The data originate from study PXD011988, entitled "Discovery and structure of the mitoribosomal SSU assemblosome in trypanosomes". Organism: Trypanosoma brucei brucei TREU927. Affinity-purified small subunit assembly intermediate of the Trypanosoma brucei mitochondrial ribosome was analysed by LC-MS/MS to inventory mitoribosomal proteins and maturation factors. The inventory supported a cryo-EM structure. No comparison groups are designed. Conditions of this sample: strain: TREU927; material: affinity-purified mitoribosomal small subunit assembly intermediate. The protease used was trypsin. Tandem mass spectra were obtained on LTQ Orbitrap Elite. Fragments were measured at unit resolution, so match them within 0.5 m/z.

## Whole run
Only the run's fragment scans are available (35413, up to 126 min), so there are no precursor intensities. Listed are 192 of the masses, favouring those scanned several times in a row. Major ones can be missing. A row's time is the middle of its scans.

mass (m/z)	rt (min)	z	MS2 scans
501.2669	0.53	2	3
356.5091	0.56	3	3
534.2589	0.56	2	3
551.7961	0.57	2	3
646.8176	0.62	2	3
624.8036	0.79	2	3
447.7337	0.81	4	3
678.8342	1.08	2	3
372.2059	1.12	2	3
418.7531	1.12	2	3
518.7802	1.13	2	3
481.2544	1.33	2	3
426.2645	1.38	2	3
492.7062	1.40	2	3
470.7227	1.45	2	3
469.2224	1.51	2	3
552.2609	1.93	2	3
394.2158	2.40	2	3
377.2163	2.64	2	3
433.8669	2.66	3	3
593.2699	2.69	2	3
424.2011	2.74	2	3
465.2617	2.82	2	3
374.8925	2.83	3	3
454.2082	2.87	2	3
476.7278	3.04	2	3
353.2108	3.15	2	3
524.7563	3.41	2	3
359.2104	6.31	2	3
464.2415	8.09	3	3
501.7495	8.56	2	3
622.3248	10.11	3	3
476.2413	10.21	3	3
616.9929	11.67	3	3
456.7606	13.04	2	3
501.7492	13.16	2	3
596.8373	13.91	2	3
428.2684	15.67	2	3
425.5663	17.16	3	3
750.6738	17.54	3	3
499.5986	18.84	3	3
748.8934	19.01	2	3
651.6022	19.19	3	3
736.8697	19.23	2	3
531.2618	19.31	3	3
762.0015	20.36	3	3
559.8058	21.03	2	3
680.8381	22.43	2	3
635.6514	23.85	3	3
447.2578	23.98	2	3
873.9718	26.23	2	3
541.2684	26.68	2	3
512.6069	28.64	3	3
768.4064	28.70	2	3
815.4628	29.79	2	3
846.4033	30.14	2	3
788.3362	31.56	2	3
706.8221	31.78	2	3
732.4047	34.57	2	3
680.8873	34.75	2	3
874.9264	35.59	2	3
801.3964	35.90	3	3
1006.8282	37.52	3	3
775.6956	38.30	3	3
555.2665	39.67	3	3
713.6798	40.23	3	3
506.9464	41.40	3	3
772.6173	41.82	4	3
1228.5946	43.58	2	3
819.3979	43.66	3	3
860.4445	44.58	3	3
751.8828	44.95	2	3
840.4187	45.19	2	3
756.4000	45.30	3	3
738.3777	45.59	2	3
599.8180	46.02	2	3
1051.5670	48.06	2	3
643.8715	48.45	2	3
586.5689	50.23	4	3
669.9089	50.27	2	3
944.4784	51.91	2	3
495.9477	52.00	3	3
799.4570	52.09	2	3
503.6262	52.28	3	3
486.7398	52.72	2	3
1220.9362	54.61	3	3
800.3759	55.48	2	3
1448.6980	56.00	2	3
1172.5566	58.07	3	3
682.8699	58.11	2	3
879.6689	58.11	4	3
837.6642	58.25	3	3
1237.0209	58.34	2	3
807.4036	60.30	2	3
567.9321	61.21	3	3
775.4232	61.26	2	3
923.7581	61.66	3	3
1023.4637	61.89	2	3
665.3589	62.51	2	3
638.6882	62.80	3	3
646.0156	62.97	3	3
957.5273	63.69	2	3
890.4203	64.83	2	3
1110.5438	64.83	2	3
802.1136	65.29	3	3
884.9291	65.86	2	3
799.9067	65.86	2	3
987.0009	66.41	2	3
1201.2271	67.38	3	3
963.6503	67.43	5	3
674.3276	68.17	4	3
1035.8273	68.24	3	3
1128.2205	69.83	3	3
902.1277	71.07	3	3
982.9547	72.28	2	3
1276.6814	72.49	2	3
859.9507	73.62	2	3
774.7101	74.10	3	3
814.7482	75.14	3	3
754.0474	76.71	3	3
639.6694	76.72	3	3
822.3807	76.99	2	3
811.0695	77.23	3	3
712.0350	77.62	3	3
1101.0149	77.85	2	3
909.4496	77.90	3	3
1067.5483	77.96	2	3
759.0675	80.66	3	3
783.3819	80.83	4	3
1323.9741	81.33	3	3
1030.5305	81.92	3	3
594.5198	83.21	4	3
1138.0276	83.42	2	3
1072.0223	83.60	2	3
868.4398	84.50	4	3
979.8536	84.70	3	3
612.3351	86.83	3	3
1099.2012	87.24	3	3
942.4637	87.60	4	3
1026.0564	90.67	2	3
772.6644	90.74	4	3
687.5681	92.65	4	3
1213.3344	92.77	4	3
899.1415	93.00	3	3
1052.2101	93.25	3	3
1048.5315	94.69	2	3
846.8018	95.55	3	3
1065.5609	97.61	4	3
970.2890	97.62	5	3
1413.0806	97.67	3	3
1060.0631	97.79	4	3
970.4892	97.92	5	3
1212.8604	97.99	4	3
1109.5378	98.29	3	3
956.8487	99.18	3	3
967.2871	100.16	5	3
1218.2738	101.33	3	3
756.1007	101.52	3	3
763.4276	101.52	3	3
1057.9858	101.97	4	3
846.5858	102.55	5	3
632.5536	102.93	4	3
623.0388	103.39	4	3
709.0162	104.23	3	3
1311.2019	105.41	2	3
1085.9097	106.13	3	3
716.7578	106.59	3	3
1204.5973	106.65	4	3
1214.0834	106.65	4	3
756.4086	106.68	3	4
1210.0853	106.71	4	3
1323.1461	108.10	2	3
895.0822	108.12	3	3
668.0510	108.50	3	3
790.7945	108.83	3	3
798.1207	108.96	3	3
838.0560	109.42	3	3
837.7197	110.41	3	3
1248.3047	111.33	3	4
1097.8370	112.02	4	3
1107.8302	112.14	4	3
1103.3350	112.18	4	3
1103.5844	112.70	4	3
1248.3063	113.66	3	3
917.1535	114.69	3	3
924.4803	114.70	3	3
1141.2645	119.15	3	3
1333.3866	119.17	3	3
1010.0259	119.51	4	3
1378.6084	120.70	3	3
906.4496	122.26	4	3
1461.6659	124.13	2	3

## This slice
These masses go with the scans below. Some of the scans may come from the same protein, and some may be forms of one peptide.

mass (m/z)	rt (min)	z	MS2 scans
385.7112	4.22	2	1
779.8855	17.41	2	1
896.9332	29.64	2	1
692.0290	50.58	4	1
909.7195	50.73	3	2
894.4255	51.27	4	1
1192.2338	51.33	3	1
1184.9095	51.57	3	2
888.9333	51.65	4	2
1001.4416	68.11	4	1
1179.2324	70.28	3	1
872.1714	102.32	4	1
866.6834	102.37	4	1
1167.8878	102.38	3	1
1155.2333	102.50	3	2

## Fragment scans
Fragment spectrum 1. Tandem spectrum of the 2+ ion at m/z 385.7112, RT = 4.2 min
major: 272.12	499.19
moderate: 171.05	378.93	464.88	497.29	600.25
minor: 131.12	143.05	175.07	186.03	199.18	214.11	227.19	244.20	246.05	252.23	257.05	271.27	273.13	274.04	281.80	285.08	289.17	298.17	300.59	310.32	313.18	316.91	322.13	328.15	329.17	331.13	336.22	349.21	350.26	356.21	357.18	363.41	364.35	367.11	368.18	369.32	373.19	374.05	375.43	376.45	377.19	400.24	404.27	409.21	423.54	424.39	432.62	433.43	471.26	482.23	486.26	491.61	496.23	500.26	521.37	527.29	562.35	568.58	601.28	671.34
Proposed peptides:
1. VANVDPR, probability 0.95
From: RESC1/2 CYTH-like domain-containing protein (28H13.250, Q586X1)
Identified fragments: 143.05 a2, 171.05 b2, 175.07 y1, 257.05 a3, 272.12 y2, 285.08 b3, 356.21 a4, 367.11 b4-17, 471.26 a5, 482.23 b5-17, 486.26 y4, 499.19 b5, 500.26 b5 M+1, 600.25 y5, 601.28 y5 M+1, 671.34 y6

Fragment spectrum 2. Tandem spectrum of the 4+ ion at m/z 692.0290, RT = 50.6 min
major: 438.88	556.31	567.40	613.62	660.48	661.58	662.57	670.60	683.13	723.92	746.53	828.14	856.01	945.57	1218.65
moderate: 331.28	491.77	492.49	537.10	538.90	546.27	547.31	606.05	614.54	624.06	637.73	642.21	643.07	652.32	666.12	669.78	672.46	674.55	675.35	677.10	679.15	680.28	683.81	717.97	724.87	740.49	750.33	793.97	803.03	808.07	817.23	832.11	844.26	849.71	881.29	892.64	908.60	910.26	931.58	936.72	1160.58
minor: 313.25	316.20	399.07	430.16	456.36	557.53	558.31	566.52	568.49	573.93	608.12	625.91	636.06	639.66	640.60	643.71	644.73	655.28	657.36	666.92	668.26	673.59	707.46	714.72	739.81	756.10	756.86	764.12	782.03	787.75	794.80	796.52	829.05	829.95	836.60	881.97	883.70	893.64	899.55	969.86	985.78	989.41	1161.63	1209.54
Proposed peptides:
1. AEDALEEADEYGDWGAEPGFEDRR, carrying a calcium ion in place of two protons (+37.947 Da) at an undetermined site, probability 0.90
From: RESC1/2 CYTH-like domain-containing protein (28H13.250, Q586X1)
Identified fragments: 313.25 y2-18, 316.20 b3, 331.28 y2, 438.88 y7^2, 538.90 y9^2, 567.40 y10^2, 660.48 y11^2, 666.12 b12^2, 717.97 y12^2, 723.92 b13^2, 746.53 y13^2, 793.97 y20^3, 828.14 y14^2, 856.01 y22^3, 881.29 b16^2, 892.64 y15^2, 945.57 b17^2, 1160.58 b21^2

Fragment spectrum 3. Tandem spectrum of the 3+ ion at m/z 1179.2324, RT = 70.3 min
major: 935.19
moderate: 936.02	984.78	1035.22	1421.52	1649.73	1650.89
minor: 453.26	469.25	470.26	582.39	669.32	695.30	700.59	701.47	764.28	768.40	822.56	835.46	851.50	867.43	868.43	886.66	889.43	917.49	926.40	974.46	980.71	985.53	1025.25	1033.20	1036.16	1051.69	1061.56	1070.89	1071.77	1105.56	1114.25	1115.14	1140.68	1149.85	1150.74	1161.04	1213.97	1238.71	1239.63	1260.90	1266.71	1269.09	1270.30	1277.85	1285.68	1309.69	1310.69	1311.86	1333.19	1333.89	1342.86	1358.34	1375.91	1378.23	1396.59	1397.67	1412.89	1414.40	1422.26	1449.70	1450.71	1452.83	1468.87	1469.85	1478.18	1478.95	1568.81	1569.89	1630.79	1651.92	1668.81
Proposed peptides:
1. [-17.0265]-QVEEILSAEQQASATVPQEDNPHAIVVTDYDR, probability 0.99
From: RESC1/2 CYTH-like domain-containing protein (28H13.250, Q586X1)
Identified fragments: 453.26 y3, 469.25 b4, 470.26 b4 M+1, 582.39 b5, 695.30 b6, 700.59 y12^2, 768.40 y6, 835.46 b8-18, 867.43 y7, 868.43 y7 M+1, 935.19 y16^2, 984.78 y17^2, 1035.22 y18^2, 1070.89 y19^2, 1114.25 y20^2, 1149.85 y21^2, 1277.85 y23^2, 1285.68 y11, 1309.69 b12, 1310.69 b12 M+1, 1396.59 b13, 1397.67 b13 M+1, 1421.52 y26^2, 1449.70 b14-18, 1468.87 y27-18^2, 1568.81 b15, 1649.73 b16-18, 1650.89 b16-18 M+1

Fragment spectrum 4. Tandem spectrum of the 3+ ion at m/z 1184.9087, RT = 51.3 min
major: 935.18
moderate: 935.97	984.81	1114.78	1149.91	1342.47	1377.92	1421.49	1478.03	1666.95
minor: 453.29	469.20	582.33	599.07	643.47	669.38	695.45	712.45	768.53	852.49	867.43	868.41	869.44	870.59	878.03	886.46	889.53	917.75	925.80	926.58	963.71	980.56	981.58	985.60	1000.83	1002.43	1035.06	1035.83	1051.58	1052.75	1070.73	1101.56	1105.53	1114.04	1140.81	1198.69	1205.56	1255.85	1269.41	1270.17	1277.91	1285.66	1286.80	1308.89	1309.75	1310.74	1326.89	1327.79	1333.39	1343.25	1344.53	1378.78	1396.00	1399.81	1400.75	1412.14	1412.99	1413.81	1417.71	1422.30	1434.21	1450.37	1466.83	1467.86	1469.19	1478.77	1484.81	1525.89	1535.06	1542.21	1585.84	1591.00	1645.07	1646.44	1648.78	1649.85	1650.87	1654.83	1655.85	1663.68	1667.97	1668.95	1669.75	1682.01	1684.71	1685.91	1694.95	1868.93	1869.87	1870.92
Relative to scan 3, this peptide measures about 17.03 Da heavier. Recurring here: scan 3's y11, y16^2, y17^2, y18^2, y19^2, y20^2, y21^2 and y26^2. Shifted by that mass: that scan's b6 to 712.45, b13 to 1413.81, b15 to 1585.84.
Proposed peptides:
1. QVEEILSAEQQASATVPQEDNPHAIVVTDYDR, probability 0.99
From: RESC1/2 CYTH-like domain-containing protein (28H13.250, Q586X1)
Identified fragments: 669.38 y5, 695.45 b6-17, 712.45 b6, 768.53 y6, 867.43 y7, 868.41 y7 M+1, 935.18 y16^2, 984.81 y17^2, 1035.06 y18^2, 1051.58 y9, 1052.75 y9 M+1, 1070.73 y19^2, 1114.04 y20^2, 1149.91 y21^2, 1285.66 y11, 1309.75 b12-17, 1310.74 b12-17 M+1, 1342.47 y24^2, 1377.92 y25^2, 1399.81 y12, 1400.75 y12 M+1, 1413.81 b13, 1421.49 y26^2, 1466.83 b14-18, 1467.86 b14-18 M+1, 1478.03 y27^2, 1585.84 b15, 1666.95 b16-18, 1667.97 b16-18 M+1, 1684.71 b16, 1868.93 y16, 1869.87 y16 M+1

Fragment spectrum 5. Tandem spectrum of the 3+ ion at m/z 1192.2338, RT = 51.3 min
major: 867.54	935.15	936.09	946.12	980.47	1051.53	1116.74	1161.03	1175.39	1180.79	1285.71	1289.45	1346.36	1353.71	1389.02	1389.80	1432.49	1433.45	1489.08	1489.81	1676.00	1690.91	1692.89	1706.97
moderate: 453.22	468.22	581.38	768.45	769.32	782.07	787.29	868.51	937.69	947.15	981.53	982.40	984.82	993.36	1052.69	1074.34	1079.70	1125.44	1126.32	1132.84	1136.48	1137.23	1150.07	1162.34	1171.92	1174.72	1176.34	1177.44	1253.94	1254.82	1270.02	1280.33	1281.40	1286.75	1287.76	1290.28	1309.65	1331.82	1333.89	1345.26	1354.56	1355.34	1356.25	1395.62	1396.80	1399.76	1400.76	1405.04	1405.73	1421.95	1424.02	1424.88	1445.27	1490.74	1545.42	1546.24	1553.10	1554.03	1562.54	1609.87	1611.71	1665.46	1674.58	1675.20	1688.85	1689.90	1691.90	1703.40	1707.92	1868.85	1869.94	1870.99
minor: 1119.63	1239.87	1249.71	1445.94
Proposed peptides: unknown

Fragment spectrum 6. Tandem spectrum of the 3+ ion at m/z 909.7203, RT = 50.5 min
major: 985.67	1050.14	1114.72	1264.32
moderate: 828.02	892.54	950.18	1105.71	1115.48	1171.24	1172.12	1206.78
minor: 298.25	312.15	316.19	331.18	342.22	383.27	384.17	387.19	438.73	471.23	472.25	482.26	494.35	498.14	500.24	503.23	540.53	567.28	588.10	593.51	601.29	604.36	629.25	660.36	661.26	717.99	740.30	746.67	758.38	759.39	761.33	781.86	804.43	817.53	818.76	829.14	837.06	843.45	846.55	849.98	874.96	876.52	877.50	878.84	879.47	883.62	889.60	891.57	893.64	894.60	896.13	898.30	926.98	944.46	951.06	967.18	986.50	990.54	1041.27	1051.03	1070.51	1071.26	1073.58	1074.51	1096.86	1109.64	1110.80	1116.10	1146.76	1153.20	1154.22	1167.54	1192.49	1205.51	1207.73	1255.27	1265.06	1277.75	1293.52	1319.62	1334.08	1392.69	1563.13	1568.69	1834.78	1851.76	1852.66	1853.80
Relative to scan 2, this peptide measures about 37.95 Da lighter. The peaks in common include scan 2's y2, y7^2, y10^2, y11^2, y12^2, y13^2, y14^2 and y15^2.
Proposed peptides:
1. AEDALEEADEYGDWGAEPGFEDRR, probability 0.99
From: RESC1/2 CYTH-like domain-containing protein (28H13.250, Q586X1)
Identified fragments: 316.19 b3, 331.18 y2, 387.19 b4, 438.73 y7^2, 482.26 b5-18, 500.24 b5, 503.23 y8^2, 567.28 y10^2, 601.29 a6, 629.25 b6, 660.36 y11^2, 717.99 y12^2, 740.30 b7-18, 746.67 y13^2, 758.38 b7, 759.39 b7 M+1, 761.33 y6-18, 817.53 b15-18^2, 828.02 y14^2, 892.54 y15^2, 944.46 b9, 950.18 y16^2, 985.67 y17^2, 1050.14 y18^2, 1073.58 b10, 1074.51 b10 M+1, 1105.71 y19-18^2, 1114.72 y19^2, 1171.24 y20^2, 1206.78 y21^2, 1264.32 y22^2, 1293.52 b12, 1319.62 y11, 1851.76 b17, 1852.66 b17 M+1

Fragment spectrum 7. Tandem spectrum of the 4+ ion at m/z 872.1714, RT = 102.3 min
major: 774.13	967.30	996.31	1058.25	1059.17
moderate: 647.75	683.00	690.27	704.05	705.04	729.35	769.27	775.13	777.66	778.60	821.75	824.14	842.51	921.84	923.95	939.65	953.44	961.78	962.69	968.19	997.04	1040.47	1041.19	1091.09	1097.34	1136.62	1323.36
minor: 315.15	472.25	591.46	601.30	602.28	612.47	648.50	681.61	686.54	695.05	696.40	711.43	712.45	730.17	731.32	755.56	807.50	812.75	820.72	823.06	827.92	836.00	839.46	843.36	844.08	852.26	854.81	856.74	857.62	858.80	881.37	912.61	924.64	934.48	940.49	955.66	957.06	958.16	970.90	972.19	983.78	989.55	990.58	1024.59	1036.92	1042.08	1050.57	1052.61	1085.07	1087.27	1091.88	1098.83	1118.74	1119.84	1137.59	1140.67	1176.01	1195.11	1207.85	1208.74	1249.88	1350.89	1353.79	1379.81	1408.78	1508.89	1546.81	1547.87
Proposed peptides:
1. NTVWGLWNEGNLFSLSVPELAFFLQEHC[+57.0215]R, carrying a sodium ion in place of a proton (+21.982 Da) at an undetermined site, probability 0.90
From: RESC1/2 CYTH-like domain-containing protein (28H13.250, Q586X1)
Identified fragments: 315.15 b3, 472.25 y3, 601.30 y4, 704.05 b12^2, 729.35 y5, 730.17 y5 M+1, 774.13 y12^2, 842.51 y6, 857.62 b7, 858.80 b7 M+1, 923.95 y15^2, 953.44 b8-18, 967.30 y16^2, 989.55 y7, 996.31 y25^3, 1040.47 y17^2, 1058.25 y26^3, 1091.09 y27^3, 1097.34 y18^2, 1136.62 y8, 1137.59 y8 M+1, 1176.01 b21^2, 1546.81 y12, 1547.87 y12 M+1

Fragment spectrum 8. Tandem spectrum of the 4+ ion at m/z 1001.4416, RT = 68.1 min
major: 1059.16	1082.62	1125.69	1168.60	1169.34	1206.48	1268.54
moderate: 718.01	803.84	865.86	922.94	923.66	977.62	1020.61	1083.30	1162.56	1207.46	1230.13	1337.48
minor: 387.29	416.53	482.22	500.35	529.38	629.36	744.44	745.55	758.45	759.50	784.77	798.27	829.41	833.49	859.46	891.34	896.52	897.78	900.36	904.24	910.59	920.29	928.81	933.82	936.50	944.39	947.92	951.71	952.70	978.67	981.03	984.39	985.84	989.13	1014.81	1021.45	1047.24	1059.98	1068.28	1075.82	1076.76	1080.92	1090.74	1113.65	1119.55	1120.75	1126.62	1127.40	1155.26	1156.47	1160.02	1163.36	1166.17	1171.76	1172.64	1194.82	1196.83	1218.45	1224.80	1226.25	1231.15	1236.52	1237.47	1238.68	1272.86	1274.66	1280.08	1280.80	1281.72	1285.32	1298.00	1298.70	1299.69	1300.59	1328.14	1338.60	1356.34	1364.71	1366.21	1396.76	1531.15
Proposed peptides:
1. AEDALEEADEYGDWGAEPGFEDRRELDFMELSPGR via the M+1 peak, probability 0.98
From: RESC1/2 CYTH-like domain-containing protein (28H13.250, Q586X1)
Identified fragments: 387.29 b4, 482.22 b5-18, 500.35 b5, 529.38 y5, 629.36 b6, 718.01 y18^3, 758.45 b7, 803.84 y13^2 or y21^3, 829.41 b8, 865.86 y22^3, 922.94 y24^3, 936.50 y8, 944.39 b9, 1020.61 y26^3, 1082.62 y28^3, 1119.55 y29-18^3 or y29-17^3, 1162.56 y30-18^3 or y30-17^3, 1168.60 y30^3, 1236.52 b11, 1237.47 b11 M+1

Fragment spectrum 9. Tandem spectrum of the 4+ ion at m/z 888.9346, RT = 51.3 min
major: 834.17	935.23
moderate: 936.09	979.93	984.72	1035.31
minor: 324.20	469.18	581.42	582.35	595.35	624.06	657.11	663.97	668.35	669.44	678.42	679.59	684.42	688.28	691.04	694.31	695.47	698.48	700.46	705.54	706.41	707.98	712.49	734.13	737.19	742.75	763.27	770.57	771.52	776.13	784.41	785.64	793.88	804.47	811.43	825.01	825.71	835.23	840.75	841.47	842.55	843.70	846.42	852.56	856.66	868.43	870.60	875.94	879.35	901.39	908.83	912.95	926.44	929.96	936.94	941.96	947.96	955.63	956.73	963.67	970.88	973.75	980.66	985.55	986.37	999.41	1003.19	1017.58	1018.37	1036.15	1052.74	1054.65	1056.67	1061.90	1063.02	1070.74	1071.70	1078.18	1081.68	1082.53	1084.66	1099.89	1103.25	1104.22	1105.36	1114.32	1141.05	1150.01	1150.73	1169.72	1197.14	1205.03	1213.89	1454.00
Same neutral mass as scan 4, in a different charge state and at about the same time. The peaks in common include that scan's b6, y16^2, y17^2, y18^2, y19^2 and y20^2.
Proposed peptides:
1. QVEEILSAEQQASATVPQEDNPHAIVVTDYDR, probability 0.90
From: RESC1/2 CYTH-like domain-containing protein (28H13.250, Q586X1)
Identified fragments: 469.18 b4-17, 712.49 b6, 834.17 b16-18^2, 935.23 y16^2, 955.63 b18^2, 979.93 y27-17^3 or y27-18^3, 980.66 y8, 984.72 y17^2, 1035.31 y18^2, 1070.74 y19^2, 1114.32 y20^2

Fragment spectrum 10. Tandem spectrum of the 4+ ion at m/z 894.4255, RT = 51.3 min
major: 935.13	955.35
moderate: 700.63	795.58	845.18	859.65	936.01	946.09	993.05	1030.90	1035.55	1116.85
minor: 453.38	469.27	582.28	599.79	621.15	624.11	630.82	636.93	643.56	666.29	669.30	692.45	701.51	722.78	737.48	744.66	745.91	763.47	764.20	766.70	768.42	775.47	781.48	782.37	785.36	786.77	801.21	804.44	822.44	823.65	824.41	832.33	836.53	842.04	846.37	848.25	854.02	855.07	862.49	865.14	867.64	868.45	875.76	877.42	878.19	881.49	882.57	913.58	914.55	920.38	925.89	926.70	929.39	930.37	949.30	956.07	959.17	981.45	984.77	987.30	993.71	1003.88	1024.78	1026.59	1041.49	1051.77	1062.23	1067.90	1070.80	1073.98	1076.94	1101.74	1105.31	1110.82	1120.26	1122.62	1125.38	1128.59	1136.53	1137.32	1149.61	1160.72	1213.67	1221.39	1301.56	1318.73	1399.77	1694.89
Compared with scan 4, this peptide measures about 21.97 Da heavier. Shared peaks include scan 4's y5, y6, y12, y16^2 and y19^2.
Proposed peptides:
1. QVEEILSAEQQASATVPQEDNPHAIVVTDYDR with a sodium ion in place of a proton (+21.982 Da); the site is not settled, probability 0.90
From: RESC1/2 CYTH-like domain-containing protein (28H13.250, Q586X1)
Identified fragments: 669.30 y5, 700.63 y12^2, 768.42 y6, 845.18 b16-18^2, 935.13 y16^2, 955.35 y26^3, 993.05 y27^3, 1030.90 b19^2 or y28^3, 1070.80 y19^2, 1116.85 y30^3, 1213.67 y22^2, 1399.77 y12

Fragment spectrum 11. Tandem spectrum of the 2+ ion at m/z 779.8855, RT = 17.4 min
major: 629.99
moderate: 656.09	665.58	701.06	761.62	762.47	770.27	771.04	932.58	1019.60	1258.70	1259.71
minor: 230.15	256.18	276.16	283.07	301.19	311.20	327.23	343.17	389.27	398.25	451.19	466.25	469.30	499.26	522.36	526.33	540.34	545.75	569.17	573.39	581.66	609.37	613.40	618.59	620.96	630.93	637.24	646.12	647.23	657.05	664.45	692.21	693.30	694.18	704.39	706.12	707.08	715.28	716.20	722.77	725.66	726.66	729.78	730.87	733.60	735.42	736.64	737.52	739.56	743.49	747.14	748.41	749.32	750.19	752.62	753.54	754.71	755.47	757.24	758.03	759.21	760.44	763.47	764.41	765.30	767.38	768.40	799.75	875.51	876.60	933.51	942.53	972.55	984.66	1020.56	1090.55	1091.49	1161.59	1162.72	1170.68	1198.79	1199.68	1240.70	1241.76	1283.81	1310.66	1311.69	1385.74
Proposed peptides:
1. SAAAPAASGDFSHITR, probability 0.99
From: RESC1/2 CYTH-like domain-containing protein (28H13.250, Q586X1)
Identified fragments: 301.19 b4, 451.19 b6-18, 522.36 b7-18, 526.33 y4, 540.34 b7, 613.40 y5, 629.99 y12^2, 665.58 y13^2, 701.06 y14^2, 743.49 y6-17, 760.44 y6, 771.04 precursor-18^2, 875.51 y7, 876.60 y7 M+1, 932.58 y8, 933.51 y8 M+1, 1019.60 y9, 1020.56 y9 M+1, 1090.55 y10, 1091.49 y10 M+1, 1258.70 y12, 1259.71 y12 M+1

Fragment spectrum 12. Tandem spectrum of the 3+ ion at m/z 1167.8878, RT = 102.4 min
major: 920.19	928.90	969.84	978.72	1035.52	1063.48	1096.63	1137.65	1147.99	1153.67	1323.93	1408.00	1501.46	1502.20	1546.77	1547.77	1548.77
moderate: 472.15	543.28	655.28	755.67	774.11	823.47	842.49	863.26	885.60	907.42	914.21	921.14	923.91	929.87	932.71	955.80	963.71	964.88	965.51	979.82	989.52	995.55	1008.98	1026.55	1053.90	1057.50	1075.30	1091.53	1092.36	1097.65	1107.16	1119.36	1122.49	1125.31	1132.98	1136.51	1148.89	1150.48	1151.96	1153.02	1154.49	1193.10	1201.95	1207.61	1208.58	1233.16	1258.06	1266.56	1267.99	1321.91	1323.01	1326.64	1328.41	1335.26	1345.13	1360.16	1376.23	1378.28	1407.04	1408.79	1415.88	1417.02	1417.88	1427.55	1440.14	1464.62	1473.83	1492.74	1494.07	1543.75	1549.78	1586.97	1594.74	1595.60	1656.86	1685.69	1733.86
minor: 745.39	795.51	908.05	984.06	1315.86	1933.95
Against scan 7, the neutral mass is about 15.99 Da heavier. The peaks in common include scan 7's y3, y6, y7, y8, y12, y12^2 and y15^2. Shifted by that mass, divided by the ion's charge: scan 7's y26^3 to 1063.48.
Proposed peptides:
1. NTVWGLWNEGNLFSLSVPELAFFLQEHC[+57.0215]R + a potassium ion in place of a proton (+37.956 Da) (site open), probability 0.90
From: RESC1/2 CYTH-like domain-containing protein (28H13.250, Q586X1)
Identified fragments: 472.15 y3, 774.11 y12^2, 823.47 y13^2, 842.49 y6, 885.60 b15^2, 920.19 b16-18^2, 923.91 y15^2, 928.90 b16^2, 969.84 b17-18^2, 978.72 b17^2, 989.52 y7, 1063.48 y26^3, 1091.53 b19^2, 1096.63 y27^3 or y18^2, 1136.51 y8, 1147.99 b20^2, 1207.61 y9, 1208.58 y9 M+1, 1266.56 y21^2, 1378.28 b24-18^2, 1501.46 y25^2, 1546.77 y12, 1547.77 y12 M+1, 1594.74 y26^2, 1656.86 b14

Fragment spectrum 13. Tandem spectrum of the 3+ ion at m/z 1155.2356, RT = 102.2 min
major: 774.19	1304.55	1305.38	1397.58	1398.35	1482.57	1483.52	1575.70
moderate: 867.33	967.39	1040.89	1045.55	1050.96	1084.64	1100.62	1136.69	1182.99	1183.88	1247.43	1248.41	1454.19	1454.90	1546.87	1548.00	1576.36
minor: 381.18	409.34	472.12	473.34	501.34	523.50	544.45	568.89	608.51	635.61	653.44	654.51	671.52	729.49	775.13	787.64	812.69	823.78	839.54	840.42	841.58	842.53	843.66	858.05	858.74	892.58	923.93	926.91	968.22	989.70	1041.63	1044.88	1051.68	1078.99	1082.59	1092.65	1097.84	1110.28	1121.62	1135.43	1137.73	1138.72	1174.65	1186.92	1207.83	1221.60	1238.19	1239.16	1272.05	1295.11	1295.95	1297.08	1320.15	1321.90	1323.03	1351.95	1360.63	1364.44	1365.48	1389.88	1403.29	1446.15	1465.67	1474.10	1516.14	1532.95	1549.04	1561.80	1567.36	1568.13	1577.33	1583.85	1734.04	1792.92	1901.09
Against scan 7, this peptide measures about 21.97 Da lighter. Shared peaks include that scan's y5, y6, y7, y8, y12, y12^2, y16^2 and y17^2. Shifted by that mass, divided by the ion's charge: scan 7's y26^3 to 1050.96.
Proposed peptides:
1. NTVWGLWNEGNLFSLSVPELAFFLQEHC[+57.0215]R, probability 0.99
From: RESC1/2 CYTH-like domain-containing protein (28H13.250, Q586X1)
Identified fragments: 501.34 b4, 568.89 y8^2, 653.44 b6-18, 654.51 b6-17, 671.52 b6, 729.49 y5, 774.19 y12^2, 839.54 b7-18, 840.42 b7-17, 841.58 b7-17 M+1, 842.53 y6, 843.66 y6 M+1, 867.33 y14^2, 967.39 y16^2, 989.70 y7, 1040.89 y17^2, 1050.96 y26^3, 1082.59 b9-18, 1100.62 b9, 1136.69 y8, 1137.73 y8 M+1, 1182.99 y20^2, 1207.83 y9, 1247.43 y21^2, 1304.55 y22^2, 1397.58 y23^2, 1454.19 y24^2, 1482.57 y25^2, 1546.87 y12, 1548.00 y12 M+1, 1575.70 y26^2

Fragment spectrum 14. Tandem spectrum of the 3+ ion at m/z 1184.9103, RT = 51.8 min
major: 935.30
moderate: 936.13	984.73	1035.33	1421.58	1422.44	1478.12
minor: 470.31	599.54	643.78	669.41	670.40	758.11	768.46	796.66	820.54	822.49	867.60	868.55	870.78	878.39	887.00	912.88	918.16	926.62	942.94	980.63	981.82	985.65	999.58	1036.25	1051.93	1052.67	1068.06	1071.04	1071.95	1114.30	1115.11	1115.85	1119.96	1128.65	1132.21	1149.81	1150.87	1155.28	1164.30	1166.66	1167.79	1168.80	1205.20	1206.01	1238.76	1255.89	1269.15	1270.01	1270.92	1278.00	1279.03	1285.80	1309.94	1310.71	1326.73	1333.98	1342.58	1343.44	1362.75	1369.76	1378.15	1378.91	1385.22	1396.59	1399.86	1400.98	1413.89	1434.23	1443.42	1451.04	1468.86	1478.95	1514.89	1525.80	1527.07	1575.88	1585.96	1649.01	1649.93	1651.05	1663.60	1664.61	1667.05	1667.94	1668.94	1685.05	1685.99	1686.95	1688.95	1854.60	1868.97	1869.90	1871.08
The same neutral mass as scan 9, in a different charge state and at about the same time. Recurring here: that scan's y8, y16^2, y17^2, y18^2 and y20^2.
Proposed peptides:
1. QVEEILSAEQQASATVPQEDNPHAIVVTDYDR, probability 0.99
From: RESC1/2 CYTH-like domain-containing protein (28H13.250, Q586X1)
Identified fragments: 669.41 y5, 670.40 y5 M+1, 768.46 y6, 867.60 y7, 868.55 y7 M+1, 935.30 y16^2, 980.63 y8, 984.73 y17^2, 1035.33 y18^2, 1114.30 y20^2, 1149.81 y21^2, 1285.80 y11, 1326.73 b12, 1399.86 y12, 1400.98 y12 M+1, 1421.58 y26^2, 1478.12 y27^2, 1514.89 y13, 1585.96 b15, 1868.97 y16, 1869.90 y16 M+1

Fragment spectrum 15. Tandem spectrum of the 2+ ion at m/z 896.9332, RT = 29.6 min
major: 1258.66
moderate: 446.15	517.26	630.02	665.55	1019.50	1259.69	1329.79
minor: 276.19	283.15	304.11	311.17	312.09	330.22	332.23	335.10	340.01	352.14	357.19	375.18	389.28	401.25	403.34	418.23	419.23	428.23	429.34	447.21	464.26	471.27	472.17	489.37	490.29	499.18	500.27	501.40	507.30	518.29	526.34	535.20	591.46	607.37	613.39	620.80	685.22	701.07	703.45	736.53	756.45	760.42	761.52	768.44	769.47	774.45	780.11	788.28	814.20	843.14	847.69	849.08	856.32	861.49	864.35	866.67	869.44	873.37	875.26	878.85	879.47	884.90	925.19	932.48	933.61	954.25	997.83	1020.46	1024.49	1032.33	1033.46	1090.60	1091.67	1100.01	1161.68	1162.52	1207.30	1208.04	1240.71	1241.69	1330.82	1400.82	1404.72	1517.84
Against scan 11, the neutral mass is about 234.10 Da heavier. Shared peaks include scan 11's y6, y8, y9, y10, y12, y12^2, y13^2 and y14^2. Shifted by that mass: scan 11's b4 to 535.20 (b6 here).
Proposed peptides:
1. SFSAAAPAASGDFSHITR, probability 0.99
From: RESC1/2 CYTH-like domain-containing protein (28H13.250, Q586X1)
Identified fragments: 375.18 b4-18, 446.15 b5-18, 447.21 b5-18 M+1, 464.26 b5, 517.26 b6-18, 518.29 b6-18 M+1, 526.34 y4, 535.20 b6, 613.39 y5, 630.02 y12^2, 665.55 y13^2, 701.07 y14^2, 736.53 y15^2, 760.42 y6, 761.52 y6 M+1, 780.11 y16^2, 932.48 y8, 933.61 y8 M+1, 1019.50 y9, 1020.46 y9 M+1, 1033.46 b12, 1090.60 y10, 1091.67 y10 M+1, 1161.68 y11, 1240.71 y12-18, 1258.66 y12, 1259.69 y12 M+1, 1329.79 y13, 1330.82 y13 M+1, 1400.82 y14, 1517.84 b16

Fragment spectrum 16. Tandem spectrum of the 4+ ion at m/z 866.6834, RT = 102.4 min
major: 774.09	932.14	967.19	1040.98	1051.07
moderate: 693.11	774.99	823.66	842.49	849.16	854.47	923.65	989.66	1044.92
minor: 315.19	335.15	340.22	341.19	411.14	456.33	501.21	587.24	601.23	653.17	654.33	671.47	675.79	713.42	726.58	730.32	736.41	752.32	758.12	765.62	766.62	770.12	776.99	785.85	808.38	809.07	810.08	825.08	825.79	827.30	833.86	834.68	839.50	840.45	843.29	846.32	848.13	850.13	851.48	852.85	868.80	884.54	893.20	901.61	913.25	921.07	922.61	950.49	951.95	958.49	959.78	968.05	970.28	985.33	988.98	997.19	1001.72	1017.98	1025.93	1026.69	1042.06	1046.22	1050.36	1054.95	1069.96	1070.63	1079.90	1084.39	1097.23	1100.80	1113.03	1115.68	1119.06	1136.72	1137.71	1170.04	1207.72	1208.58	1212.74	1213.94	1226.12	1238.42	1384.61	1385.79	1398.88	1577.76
Same neutral mass as scan 13, in a different charge state and at about the same time. Recurring here: scan 13's b9, y6, y7, y8, y9, y12^2, y16^2 and y17^2.
Proposed peptides:
1. NTVWGLWNEGNLFSLSVPELAFFLQEHC[+57.0215]R, probability 0.90
From: RESC1/2 CYTH-like domain-containing protein (28H13.250, Q586X1)
Identified fragments: 315.19 b3, 335.15 y2, 501.21 b4, 601.23 y4, 654.33 b6-17, 671.47 b6, 693.11 b12^2, 774.09 y12^2, 823.66 y13^2, 839.50 b7-18, 842.49 y6, 923.65 y15^2, 932.14 y23^3, 967.19 y16^2, 989.66 y7, 1040.98 y17^2, 1097.23 y18^2, 1100.80 b9, 1136.72 y8, 1137.71 y8 M+1, 1207.72 y9, 1384.61 b12, 1385.79 b12 M+1

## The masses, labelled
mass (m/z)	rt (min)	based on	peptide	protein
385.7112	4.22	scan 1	VANVDPR	28H13.250
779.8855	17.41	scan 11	SAAAPAASGDFSHITR	28H13.250
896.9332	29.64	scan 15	SFSAAAPAASGDFSHITR	28H13.250
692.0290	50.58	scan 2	AEDALEEADEYGDWGAEPGFEDRR + a calcium ion in place of two protons (+37.947 Da) (site open)	28H13.250
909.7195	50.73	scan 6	AEDALEEADEYGDWGAEPGFEDRR	28H13.250
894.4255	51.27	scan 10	QVEEILSAEQQASATVPQEDNPHAIVVTDYDR plus a sodium ion in place of a proton (+21.982 Da), site not determined	28H13.250
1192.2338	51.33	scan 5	no label	-
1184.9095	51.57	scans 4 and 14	QVEEILSAEQQASATVPQEDNPHAIVVTDYDR	28H13.250
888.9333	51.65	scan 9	QVEEILSAEQQASATVPQEDNPHAIVVTDYDR	28H13.250
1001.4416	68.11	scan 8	AEDALEEADEYGDWGAEPGFEDRRELDFMELSPGR via the M+1 peak	28H13.250
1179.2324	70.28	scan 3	[-17.0265]-QVEEILSAEQQASATVPQEDNPHAIVVTDYDR	28H13.250
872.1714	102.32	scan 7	NTVWGLWNEGNLFSLSVPELAFFLQEHC[+57.0215]R plus a sodium ion in place of a proton (+21.982 Da), site not determined	28H13.250
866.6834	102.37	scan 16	NTVWGLWNEGNLFSLSVPELAFFLQEHC[+57.0215]R	28H13.250
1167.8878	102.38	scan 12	NTVWGLWNEGNLFSLSVPELAFFLQEHC[+57.0215]R, carrying a potassium ion in place of a proton (+37.956 Da) at an undetermined site	28H13.250
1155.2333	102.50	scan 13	NTVWGLWNEGNLFSLSVPELAFFLQEHC[+57.0215]R	28H13.250

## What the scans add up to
- Scans 1, 2, 3, 4, 6, 7, 8, 9, 10, 11, 12, 13, 14, 15 and 16: 7 peptides of RESC1/2 CYTH-like domain-containing protein (28H13.250, Q586X1). These scans cover residues 34-87 and 96-162 of its 492 residues.